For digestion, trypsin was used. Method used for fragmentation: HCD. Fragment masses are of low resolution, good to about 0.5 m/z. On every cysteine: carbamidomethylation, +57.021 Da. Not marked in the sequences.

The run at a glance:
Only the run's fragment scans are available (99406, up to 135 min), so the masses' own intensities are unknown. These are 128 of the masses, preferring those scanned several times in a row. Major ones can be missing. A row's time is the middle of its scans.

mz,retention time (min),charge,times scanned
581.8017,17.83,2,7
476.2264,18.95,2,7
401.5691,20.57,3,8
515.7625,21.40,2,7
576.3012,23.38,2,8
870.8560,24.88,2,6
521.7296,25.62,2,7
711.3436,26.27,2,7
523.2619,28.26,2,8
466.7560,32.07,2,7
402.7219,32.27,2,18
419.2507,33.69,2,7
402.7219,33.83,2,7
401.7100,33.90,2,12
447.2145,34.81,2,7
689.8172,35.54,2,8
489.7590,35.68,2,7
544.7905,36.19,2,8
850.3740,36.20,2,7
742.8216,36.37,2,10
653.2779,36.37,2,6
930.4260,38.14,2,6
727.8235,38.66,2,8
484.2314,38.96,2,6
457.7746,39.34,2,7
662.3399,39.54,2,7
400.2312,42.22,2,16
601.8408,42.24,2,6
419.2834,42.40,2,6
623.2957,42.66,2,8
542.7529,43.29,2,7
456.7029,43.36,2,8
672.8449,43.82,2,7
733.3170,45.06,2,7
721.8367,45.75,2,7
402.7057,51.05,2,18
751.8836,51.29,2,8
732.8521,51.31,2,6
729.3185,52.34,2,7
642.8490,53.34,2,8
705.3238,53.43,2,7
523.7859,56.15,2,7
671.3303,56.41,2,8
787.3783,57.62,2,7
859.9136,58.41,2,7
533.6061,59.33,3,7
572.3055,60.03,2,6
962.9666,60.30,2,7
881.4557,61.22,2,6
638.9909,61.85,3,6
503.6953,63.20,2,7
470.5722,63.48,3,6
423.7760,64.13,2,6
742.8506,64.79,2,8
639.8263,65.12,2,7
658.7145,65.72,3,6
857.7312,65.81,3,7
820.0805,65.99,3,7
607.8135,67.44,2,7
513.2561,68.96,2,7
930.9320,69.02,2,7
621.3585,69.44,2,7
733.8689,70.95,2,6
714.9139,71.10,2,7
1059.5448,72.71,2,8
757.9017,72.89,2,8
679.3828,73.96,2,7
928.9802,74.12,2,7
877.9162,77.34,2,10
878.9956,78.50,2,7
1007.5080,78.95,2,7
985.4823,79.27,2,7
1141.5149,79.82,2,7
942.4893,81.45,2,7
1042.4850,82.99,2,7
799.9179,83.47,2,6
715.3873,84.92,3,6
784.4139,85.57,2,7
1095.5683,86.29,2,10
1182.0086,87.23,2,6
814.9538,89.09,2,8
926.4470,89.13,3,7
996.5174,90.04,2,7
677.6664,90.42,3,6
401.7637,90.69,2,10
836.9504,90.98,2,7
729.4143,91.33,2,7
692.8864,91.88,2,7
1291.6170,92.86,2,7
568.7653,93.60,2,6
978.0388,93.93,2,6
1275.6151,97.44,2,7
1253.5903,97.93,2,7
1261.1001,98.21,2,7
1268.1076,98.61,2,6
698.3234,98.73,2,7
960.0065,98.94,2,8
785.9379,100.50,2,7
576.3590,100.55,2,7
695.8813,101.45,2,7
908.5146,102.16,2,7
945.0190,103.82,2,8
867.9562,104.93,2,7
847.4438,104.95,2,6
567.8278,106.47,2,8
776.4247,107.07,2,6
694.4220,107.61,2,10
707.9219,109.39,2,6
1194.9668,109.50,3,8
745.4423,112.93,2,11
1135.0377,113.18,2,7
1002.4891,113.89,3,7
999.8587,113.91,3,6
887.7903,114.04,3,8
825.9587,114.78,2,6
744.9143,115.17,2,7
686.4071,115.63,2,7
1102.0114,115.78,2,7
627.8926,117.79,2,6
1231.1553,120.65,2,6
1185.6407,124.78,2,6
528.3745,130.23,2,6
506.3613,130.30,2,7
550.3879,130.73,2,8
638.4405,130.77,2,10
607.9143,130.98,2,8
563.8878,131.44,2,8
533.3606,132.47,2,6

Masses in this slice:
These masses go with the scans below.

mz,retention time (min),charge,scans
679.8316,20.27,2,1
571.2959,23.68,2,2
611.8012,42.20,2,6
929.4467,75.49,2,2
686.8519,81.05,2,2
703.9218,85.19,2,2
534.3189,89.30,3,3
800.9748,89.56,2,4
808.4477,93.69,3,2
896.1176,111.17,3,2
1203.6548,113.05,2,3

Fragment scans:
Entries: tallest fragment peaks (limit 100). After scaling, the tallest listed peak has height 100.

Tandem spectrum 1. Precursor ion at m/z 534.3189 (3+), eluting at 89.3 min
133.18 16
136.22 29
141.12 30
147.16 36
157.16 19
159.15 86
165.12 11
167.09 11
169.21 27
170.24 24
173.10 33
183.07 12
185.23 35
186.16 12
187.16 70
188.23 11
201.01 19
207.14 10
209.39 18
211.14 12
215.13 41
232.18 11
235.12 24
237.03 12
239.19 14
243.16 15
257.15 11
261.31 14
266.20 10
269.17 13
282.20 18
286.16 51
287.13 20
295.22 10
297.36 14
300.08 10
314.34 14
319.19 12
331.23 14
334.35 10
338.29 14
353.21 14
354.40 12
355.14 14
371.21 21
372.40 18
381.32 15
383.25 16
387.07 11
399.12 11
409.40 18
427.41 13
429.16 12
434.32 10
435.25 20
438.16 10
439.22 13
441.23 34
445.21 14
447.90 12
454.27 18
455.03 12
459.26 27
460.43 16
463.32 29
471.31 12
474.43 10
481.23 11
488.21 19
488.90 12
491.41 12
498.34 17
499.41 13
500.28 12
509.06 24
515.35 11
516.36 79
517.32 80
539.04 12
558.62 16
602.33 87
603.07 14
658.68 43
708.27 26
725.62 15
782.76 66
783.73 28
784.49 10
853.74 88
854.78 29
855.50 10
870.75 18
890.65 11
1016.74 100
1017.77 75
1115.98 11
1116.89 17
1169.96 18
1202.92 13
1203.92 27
Sequences that fit:
1. ADVLSVYAGLRPLVK | confident, 99%
Explained peaks: y1 147.16; y6 725.62; y7 782.76; y8 853.74; y8++ 427.41; y9 1016.74; y9++ 509.06; y10++ 558.62; y11 1202.92; y11++ 602.33; y12++ 658.68; y13++ 708.27; b2 187.16; b3 286.16; b4-H2O 381.32; a2 159.15; imm. Y 136.22; y7 M+1 783.73; y8 M+1 854.78; y9 M+1 1017.77

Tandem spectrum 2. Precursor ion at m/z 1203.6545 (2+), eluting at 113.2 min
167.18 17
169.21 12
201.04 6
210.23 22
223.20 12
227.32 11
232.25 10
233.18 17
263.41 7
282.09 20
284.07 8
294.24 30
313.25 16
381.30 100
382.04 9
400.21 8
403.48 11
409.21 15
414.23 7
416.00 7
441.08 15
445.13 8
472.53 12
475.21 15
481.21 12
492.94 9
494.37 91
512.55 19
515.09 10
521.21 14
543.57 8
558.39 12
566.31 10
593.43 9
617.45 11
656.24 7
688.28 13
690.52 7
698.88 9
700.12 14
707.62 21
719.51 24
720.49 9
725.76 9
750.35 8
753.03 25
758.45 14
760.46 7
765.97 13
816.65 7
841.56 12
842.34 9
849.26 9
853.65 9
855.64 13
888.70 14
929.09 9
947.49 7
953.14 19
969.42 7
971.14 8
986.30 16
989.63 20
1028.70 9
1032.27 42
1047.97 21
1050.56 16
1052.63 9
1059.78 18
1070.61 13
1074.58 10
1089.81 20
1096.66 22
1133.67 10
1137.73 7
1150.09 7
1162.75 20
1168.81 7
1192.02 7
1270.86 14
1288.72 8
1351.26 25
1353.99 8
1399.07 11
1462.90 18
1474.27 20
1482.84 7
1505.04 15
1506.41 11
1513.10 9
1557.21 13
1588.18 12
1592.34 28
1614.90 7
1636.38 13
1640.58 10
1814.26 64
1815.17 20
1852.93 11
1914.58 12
Sequences that fit:
1. [Gln->pyro-Glu]-QVAVLVPTTLLAEQHTATFVER | fairly confident, 90%
Explained peaks: y3 403.48; y11 1288.72; y16 1814.26; b3 282.09; b4 381.30; b5 494.37; b6 593.43; b7 690.52; y9-H2O 1070.61; y16 M+1 1815.17

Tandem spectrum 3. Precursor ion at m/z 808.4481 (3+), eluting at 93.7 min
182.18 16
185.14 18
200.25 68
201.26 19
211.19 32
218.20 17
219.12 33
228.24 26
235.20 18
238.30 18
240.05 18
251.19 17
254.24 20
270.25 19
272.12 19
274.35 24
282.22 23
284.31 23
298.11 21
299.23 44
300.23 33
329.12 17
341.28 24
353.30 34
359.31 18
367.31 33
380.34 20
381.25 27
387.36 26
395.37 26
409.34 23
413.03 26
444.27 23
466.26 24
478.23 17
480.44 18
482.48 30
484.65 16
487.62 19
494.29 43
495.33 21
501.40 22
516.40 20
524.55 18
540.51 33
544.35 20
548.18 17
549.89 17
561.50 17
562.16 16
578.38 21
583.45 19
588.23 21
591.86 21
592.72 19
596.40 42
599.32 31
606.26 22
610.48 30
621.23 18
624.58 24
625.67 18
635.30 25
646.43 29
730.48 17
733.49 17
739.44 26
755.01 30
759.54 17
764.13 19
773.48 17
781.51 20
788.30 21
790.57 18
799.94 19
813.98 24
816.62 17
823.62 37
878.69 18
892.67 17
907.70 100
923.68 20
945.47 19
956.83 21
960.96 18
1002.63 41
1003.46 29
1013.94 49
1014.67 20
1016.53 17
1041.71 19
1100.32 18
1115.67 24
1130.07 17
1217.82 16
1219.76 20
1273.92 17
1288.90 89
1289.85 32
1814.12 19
Relative to scan 2, this peptide measures about 17.03 Da heavier. Shared peaks include scan 2's y11 and y16. Shifted by that mass: that scan's b3 to 299.23, b6 to 610.48.
Sequences that fit:
1. QVAVLVPTTLLAEQHTATFVER | confident, 99%
Explained peaks: y7 823.62; y10 1217.82; y11 1288.90; y16 1814.12; y16++ 907.70; y18++ 1013.94; b2 228.24; b3 299.23; b6 610.48; b2-NH3 211.19; b3-NH3 282.22; b4-H2O 380.34; b4-NH3 381.25; b8-H2O 790.57; b9-NH3 892.67; a2 200.25; y11 M+1 1289.85

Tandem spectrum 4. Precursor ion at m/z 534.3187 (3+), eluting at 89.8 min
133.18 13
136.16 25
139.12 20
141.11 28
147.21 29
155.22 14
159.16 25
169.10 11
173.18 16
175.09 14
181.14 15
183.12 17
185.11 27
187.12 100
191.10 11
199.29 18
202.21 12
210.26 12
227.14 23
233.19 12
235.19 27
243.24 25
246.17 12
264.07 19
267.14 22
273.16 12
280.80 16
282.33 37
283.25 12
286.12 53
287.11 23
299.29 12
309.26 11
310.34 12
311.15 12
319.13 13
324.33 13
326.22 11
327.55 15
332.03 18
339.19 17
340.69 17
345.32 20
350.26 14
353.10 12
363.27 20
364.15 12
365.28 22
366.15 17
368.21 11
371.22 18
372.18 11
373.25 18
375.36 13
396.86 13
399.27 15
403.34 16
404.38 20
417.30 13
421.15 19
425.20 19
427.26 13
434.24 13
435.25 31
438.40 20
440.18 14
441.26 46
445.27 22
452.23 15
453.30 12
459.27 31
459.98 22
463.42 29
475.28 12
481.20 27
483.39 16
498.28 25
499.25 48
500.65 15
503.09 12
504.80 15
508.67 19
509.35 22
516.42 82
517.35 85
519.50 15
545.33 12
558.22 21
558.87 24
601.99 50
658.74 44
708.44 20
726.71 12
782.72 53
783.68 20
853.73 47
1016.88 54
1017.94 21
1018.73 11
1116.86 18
Same precursor as scan 1. The peaks in common include scan 1's b2, b3, y1, y7, y8, y9, y11++ and y12++.
Sequences that fit:
1. ADVLSVYAGLRPLVK | confident, 99%
Explained peaks: y1 147.21; y2 246.17; y7 782.72; y8 853.73; y9 1016.88; y11++ 601.99; y12++ 658.74; b2 187.12; b3 286.12; b4 399.27; a2 159.16; imm. Y 136.16; y7 M+1 783.68; y9 M+1 1017.94

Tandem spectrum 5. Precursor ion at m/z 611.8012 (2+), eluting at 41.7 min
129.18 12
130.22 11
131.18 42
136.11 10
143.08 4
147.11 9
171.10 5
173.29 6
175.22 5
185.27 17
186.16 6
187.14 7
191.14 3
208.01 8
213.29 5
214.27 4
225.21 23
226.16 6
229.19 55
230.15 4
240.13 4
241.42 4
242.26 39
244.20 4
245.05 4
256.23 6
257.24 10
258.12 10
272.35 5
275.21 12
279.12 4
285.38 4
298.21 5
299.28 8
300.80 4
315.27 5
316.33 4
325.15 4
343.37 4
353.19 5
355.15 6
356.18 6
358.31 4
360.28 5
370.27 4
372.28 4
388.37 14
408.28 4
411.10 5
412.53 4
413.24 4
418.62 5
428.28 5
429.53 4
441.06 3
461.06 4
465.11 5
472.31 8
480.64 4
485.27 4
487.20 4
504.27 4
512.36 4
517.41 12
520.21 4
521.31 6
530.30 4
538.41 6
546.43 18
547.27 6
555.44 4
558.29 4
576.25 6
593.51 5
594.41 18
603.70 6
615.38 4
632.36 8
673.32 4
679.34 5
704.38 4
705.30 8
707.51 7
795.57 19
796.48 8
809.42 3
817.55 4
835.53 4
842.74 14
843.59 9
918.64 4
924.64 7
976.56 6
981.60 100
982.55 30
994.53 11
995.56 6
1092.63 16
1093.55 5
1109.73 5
Sequences that fit:
1. LQGEYDELQK | confident, 99%
Explained peaks: y1 147.11; y2 275.21; y3 388.37; y4 517.41; y5 632.36; y6 795.57; y8 981.60; b2 242.26; b3 299.28; b4 428.28; b7 835.53; y1-H2O 129.18; y2-H2O 257.24; y5-NH3 615.38; y9-NH3 1092.63; y9-H2O++ 546.43; b2-NH3 225.21; imm. Y 136.11; y6 M+1 796.48; y8 M+1 982.55; y9-NH3 M+1 1093.55

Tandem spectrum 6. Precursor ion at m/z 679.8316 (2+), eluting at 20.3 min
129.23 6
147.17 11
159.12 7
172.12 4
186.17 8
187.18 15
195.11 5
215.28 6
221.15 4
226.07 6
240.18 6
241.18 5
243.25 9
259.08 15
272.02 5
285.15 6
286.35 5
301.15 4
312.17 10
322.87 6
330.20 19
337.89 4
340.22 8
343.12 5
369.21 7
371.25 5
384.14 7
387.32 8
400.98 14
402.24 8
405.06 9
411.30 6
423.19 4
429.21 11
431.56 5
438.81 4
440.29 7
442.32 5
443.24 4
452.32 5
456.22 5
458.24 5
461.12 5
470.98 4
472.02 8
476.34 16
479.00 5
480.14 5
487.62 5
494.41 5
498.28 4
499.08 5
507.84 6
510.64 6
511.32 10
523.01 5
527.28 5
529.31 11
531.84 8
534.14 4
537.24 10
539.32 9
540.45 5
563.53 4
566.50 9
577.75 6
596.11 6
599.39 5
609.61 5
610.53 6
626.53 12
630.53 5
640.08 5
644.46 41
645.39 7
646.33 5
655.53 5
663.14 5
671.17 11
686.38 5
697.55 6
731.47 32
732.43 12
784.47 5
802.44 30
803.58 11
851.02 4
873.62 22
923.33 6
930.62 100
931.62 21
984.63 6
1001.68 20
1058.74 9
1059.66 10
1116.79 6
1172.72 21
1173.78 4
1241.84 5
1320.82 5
Sequences that fit:
1. VSGGGAGAASPAAEEK | confident, 99%
Explained peaks: y1 147.17; y4 476.34; y6 644.46; y7 731.47; y8 802.44; y9 873.62; y10 930.62; y11 1001.68; y12 1058.74; y14 1172.72; b2 187.18; b4 301.15; b6 429.21; y1-H2O 129.23; y3-H2O 387.32; y6-H2O 626.53; y11-NH3 984.63; y15-H2O 1241.84; b5-H2O 340.22; b6-H2O 411.30; b8-H2O 539.32; b9-H2O 610.53; b10-H2O 697.55; a2 159.12; a5 330.20; y5-H2O or a8 529.31; precursor-H2O++ 671.17; y6 M+1 645.39; y7 M+1 732.43; y8 M+1 803.58; y10 M+1 931.62; y14 M+1 1173.78

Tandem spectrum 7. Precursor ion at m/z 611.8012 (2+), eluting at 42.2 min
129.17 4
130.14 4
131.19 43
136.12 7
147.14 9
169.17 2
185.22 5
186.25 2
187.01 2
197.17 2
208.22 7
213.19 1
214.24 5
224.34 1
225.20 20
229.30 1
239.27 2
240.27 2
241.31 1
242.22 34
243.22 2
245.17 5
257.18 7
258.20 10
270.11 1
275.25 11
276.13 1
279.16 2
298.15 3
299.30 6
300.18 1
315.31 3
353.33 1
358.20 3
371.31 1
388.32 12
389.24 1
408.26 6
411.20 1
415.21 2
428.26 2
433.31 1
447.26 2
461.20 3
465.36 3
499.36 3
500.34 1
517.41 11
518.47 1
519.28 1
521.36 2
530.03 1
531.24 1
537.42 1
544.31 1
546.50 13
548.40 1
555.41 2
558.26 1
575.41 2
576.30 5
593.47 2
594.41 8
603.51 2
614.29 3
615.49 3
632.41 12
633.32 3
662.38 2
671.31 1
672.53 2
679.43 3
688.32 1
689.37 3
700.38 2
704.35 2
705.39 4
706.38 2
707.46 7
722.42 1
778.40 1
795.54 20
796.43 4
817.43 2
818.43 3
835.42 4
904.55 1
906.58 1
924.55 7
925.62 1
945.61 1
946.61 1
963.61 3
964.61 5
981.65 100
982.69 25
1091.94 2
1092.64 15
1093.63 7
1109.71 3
The same precursor as scan 5. The peaks in common include that scan's b7, y1, y2, y3, y4, y5, y6 and y8.
Sequences that fit:
1. LQGEYDELQK | confident, 99%
Explained peaks: y1 147.14; y2 275.25; y3 388.32; y4 517.41; y5 632.41; y6 795.54; y7 924.55; y8 981.65; y9 1109.71; y9++ 555.41; b2 242.22; b3 299.30; b6 706.38; b7 835.42; y1-H2O 129.17; y1-NH3 130.14; y2-H2O 257.18; y2-NH3 258.20; y4-H2O 499.36; y8-H2O 963.61; y8-NH3 964.61; y9-NH3 1092.64; y9-H2O++ 546.50; b2-NH3 225.20; b6-NH3 689.37; b7-H2O 817.43; b7-NH3 818.43; a2 214.24; imm. Y 136.12; y3 M+1 389.24; y4 M+1 518.47; y5 M+1 633.32; y6 M+1 796.43; y7 M+1 925.62; y8 M+1 982.69; y9-NH3 M+1 1093.63

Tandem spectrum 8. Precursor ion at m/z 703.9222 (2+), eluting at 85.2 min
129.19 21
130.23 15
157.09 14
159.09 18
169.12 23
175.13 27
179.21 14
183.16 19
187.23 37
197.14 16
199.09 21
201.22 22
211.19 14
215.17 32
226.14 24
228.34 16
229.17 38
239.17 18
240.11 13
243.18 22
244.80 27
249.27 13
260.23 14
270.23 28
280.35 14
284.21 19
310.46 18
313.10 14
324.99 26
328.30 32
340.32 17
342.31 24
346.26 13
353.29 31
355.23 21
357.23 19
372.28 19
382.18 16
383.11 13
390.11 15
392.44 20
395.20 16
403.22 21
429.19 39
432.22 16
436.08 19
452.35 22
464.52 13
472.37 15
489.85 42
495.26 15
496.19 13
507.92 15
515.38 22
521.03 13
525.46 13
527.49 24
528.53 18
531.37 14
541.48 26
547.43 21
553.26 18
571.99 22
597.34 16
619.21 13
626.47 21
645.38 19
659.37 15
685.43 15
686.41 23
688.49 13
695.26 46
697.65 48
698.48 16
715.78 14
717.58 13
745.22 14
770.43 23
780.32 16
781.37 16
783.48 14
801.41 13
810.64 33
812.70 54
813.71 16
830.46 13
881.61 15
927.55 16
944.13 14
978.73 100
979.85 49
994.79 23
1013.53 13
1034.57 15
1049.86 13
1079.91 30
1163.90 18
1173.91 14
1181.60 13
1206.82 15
Sequences that fit:
1. LDVTPALAVPGVVR | confident, 99%
Explained peaks: y1 175.13; y5 527.49; y6 626.47; y7 697.65; y8 810.64; y9 881.61; y10 978.73; y10++ 489.85; y11 1079.91; b2 229.17; b3 328.30; b4 429.19; b6 597.34; b11 1034.57; b2-H2O 211.19; a2 201.22; precursor-H2O++ 695.26; y7 M+1 698.48; y10 M+1 979.85

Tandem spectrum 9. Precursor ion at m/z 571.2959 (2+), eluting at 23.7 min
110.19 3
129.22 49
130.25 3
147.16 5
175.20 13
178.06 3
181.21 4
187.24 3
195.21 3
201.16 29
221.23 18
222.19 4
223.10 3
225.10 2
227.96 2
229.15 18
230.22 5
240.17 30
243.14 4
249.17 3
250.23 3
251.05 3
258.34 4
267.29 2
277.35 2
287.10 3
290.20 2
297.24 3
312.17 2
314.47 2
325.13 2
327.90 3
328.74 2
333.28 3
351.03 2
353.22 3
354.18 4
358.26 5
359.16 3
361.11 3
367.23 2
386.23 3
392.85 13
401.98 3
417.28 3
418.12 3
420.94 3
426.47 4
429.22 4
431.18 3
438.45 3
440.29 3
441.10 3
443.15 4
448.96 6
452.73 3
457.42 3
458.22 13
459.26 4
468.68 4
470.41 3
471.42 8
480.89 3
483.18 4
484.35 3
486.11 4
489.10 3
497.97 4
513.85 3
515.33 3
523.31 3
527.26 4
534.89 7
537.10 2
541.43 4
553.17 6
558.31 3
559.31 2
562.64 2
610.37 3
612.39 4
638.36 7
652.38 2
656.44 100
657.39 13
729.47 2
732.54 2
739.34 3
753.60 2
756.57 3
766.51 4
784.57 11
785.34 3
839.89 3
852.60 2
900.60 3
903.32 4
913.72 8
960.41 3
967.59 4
Sequences that fit:
1. DLEKPTPADR | confident, 99%
Explained peaks: y1 175.20; y2 290.20; y4 458.22; y6 656.44; y7 784.57; y7++ 392.85; y8 913.72; b2 229.15; b3 358.26; b8 852.60; b9 967.59; y4-H2O 440.29; y7-H2O 766.51; a2 201.16; y4 M+1 459.26; y6 M+1 657.39

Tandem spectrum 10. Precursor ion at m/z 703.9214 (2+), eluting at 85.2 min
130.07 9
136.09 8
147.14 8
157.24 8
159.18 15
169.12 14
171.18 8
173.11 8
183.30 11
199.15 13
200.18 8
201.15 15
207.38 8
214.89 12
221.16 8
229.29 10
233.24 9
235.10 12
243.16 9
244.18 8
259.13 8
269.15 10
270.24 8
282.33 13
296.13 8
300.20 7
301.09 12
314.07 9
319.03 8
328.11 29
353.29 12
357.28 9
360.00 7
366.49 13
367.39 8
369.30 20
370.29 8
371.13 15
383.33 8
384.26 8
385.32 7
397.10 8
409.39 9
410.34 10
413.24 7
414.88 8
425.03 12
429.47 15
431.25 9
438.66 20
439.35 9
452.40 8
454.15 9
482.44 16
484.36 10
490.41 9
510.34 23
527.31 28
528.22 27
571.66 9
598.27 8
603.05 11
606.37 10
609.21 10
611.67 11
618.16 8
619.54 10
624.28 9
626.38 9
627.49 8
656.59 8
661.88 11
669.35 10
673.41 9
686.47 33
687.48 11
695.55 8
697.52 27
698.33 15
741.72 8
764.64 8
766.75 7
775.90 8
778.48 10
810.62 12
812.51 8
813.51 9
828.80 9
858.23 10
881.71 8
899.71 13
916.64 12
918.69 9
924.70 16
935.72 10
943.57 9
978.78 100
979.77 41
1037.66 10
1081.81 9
Same precursor as scan 8 and at about the same time. The peaks in common include that scan's b3, b4, y5, y6, y7, y8, y9 and y10.
Sequences that fit:
1. LDVTPALAVPGVVR | confident, 99%
Explained peaks: y5 527.31; y6 626.38; y7 697.52; y8 810.62; y9 881.71; y10 978.78; b2 229.29; b3 328.11; b4 429.47; y1-H2O 157.24; y4-NH3 413.24; y5-NH3 510.34; a2 201.15; a3 300.20; y7 M+1 698.33; y10 M+1 979.77

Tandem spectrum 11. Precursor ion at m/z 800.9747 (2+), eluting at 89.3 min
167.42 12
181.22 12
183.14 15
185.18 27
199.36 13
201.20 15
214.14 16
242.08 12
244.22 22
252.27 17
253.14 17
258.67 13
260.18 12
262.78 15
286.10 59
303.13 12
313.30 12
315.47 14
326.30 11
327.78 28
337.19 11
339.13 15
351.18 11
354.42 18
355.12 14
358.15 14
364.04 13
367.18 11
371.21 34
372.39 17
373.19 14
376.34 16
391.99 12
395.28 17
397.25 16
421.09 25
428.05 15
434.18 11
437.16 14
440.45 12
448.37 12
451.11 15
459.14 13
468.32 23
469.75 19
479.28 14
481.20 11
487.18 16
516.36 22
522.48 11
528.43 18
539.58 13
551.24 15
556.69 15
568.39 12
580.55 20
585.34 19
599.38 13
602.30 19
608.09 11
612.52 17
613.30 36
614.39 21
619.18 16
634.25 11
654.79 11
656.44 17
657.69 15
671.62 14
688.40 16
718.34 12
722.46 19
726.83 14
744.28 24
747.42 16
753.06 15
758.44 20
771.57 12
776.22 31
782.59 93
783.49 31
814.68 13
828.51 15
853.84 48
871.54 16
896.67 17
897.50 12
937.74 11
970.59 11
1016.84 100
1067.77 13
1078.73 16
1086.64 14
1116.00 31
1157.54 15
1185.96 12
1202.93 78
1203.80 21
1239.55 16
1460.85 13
The same neutral mass as scan 1, at another charge and at about the same time. Shared peaks include scan 1's b3, y7, y8, y9, y11 and y11++.
Sequences that fit:
1. ADVLSVYAGLRPLVK | fairly confident, 95%
Explained peaks: y5 612.52; y7 782.59; y7++ 391.99; y8 853.84; y9 1016.84; y10 1116.00; y11 1202.93; y11++ 602.30; b3 286.10; b6 585.34; b5-H2O 468.32; y7 M+1 783.49; y11 M+1 1203.80

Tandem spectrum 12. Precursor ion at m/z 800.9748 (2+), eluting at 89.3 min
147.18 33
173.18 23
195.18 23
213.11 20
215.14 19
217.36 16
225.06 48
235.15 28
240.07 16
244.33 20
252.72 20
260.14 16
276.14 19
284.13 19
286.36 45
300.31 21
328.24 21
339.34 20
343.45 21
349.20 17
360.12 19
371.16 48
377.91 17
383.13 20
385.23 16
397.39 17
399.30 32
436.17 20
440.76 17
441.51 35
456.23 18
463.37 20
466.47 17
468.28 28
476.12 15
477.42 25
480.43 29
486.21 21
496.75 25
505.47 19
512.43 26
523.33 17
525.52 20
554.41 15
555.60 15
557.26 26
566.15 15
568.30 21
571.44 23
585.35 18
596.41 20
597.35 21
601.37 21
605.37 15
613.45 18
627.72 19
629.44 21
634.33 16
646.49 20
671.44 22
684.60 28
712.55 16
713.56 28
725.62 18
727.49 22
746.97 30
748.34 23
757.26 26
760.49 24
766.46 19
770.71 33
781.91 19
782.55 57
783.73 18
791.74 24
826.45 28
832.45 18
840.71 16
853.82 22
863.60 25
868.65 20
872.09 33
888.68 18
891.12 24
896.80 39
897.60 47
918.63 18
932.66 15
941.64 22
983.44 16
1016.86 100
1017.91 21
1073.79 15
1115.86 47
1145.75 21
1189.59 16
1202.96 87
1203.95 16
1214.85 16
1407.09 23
Same neutral mass as scan 1, in a different charge state and at about the same time. Recurring here: that scan's b3, y1, y6, y7, y8, y9 and y11.
Sequences that fit:
1. ADVLSVYAGLRPLVK | confident, 98%
Explained peaks: y1 147.18; y6 725.62; y7 782.55; y8 853.82; y9 1016.86; y10 1115.86; y11 1202.96; b3 286.36; b4 399.30; b5 486.21; b6 585.35; b11 1145.75; b5-H2O 468.28; y7 M+1 783.73; y9 M+1 1017.91; y11 M+1 1203.95

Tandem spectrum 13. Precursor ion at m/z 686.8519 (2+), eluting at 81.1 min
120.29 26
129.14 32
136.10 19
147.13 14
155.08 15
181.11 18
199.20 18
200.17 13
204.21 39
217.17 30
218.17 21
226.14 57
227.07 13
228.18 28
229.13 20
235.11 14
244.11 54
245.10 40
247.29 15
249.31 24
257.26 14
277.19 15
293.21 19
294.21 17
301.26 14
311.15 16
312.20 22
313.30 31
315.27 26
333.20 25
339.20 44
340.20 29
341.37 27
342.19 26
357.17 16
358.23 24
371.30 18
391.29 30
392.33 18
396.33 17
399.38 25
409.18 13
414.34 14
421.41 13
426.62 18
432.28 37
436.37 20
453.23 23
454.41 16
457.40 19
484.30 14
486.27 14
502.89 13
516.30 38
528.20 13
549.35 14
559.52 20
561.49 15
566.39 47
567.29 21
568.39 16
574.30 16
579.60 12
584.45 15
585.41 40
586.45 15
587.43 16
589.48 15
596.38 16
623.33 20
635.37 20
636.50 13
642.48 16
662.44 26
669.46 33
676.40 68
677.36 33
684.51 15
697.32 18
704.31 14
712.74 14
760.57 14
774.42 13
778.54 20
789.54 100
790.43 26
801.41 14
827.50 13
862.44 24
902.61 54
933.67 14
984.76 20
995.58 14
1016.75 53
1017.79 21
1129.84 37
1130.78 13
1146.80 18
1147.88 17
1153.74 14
Sequences that fit:
1. ENLNLIDEVEGK | confident, 99%
Explained peaks: y1 147.13; y2 204.21; y3 333.20; y4 432.28; y5 561.49; y6 676.40; y7 789.54; y8 902.61; y9 1016.75; y10 1129.84; b2 244.11; b3 357.17; b5 584.45; y1-H2O 129.14; y3-H2O 315.27; y4-H2O 414.34; b2-H2O 226.14; b4-H2O 453.23; b5-H2O 566.39; y6 M+1 677.36; y7 M+1 790.43; y9 M+1 1017.79; y10 M+1 1130.78

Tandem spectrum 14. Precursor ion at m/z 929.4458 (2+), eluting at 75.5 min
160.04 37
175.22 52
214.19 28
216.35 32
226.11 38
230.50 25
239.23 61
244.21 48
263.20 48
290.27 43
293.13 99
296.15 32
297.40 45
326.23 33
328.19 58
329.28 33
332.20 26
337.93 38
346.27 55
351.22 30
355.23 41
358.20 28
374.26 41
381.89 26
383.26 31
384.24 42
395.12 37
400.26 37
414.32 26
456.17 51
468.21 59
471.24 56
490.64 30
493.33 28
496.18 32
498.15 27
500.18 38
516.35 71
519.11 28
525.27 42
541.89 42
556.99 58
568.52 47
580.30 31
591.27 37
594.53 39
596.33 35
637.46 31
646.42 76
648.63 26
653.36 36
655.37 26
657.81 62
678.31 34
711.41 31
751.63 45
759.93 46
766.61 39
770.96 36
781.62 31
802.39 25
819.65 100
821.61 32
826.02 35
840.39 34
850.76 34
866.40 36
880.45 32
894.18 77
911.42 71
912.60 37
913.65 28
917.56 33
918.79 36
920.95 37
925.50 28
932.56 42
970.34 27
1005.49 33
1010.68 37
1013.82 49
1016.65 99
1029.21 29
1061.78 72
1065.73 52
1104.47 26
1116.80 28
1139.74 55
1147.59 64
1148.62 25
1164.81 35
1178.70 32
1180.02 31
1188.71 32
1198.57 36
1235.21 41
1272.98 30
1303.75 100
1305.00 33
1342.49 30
Sequences that fit: unassigned

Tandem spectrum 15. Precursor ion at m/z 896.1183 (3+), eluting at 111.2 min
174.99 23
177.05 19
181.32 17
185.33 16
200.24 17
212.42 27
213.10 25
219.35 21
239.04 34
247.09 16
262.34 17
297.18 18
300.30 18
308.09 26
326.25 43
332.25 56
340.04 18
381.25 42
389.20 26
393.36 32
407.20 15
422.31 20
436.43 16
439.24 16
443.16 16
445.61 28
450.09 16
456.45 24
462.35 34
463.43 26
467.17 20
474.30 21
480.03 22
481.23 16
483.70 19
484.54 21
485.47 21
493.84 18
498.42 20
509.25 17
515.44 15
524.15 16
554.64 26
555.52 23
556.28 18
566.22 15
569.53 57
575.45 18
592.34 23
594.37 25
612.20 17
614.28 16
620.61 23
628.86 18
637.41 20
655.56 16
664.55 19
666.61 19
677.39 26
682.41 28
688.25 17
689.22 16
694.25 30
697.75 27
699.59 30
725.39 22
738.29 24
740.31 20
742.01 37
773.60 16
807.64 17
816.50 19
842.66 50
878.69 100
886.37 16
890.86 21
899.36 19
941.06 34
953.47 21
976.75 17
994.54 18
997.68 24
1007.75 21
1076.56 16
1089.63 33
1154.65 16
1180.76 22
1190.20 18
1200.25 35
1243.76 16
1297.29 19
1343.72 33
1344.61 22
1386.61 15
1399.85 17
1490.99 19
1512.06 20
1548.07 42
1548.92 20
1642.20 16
Sequences that fit:
1. NPNTAAILTEIGFGDSDQEGPLLANK isolated at M+1 | confident, 99%
Explained peaks: y3 332.25; y4 445.61; y6 655.56; y9++ 485.47; y13 1343.72; y14 1490.99; y15 1548.07; y23++ 1180.76; b2 212.42; b3 326.25; b5 498.42; b6 569.53; b7 682.41; b14 1399.85; b7-H2O 664.55; b9-H2O 878.69; y13 M+1 1344.61; y15 M+1 1548.92

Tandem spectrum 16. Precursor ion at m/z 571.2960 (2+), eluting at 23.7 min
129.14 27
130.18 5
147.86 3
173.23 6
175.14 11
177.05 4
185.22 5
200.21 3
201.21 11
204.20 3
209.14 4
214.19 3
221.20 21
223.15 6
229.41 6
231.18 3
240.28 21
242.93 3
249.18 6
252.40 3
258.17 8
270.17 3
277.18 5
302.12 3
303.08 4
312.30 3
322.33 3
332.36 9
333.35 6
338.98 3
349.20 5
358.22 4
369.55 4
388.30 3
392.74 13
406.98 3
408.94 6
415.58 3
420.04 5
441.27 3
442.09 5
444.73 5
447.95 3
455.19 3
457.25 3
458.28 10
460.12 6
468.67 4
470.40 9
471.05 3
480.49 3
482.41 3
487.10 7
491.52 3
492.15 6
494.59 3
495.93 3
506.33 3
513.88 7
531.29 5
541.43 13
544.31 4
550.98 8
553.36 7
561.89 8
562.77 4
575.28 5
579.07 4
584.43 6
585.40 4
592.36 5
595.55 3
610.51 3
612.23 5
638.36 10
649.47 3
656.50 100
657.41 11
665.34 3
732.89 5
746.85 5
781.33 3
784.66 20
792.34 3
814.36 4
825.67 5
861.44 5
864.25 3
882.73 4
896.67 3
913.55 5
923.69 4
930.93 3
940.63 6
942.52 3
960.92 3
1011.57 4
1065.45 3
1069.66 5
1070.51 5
Same precursor as scan 9 and at about the same time. Recurring here: scan 9's b2, b3, y1, y4, y6, y7, y7++ and y8.
Sequences that fit:
1. DLEKPTPADR | confident, 99%
Explained peaks: y1 175.14; y4 458.28; y6 656.50; y7 784.66; y7++ 392.74; y8 913.55; b2 229.41; b3 358.22; y5-H2O 541.43; y6-H2O 638.36; a2 201.21; y6 M+1 657.41

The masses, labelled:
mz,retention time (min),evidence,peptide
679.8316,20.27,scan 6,VSGGGAGAASPAAEEK
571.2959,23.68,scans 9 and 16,DLEKPTPADR
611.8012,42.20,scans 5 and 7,LQGEYDELQK
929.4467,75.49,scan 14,unknown
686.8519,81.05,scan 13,ENLNLIDEVEGK
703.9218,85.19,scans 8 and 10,LDVTPALAVPGVVR
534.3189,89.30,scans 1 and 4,ADVLSVYAGLRPLVK
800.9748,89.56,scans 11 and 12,ADVLSVYAGLRPLVK
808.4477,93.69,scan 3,QVAVLVPTTLLAEQHTATFVER
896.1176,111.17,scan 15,NPNTAAILTEIGFGDSDQEGPLLANK isolated at M+1
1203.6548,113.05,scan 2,[Gln->pyro-Glu]-QVAVLVPTTLLAEQHTATFVER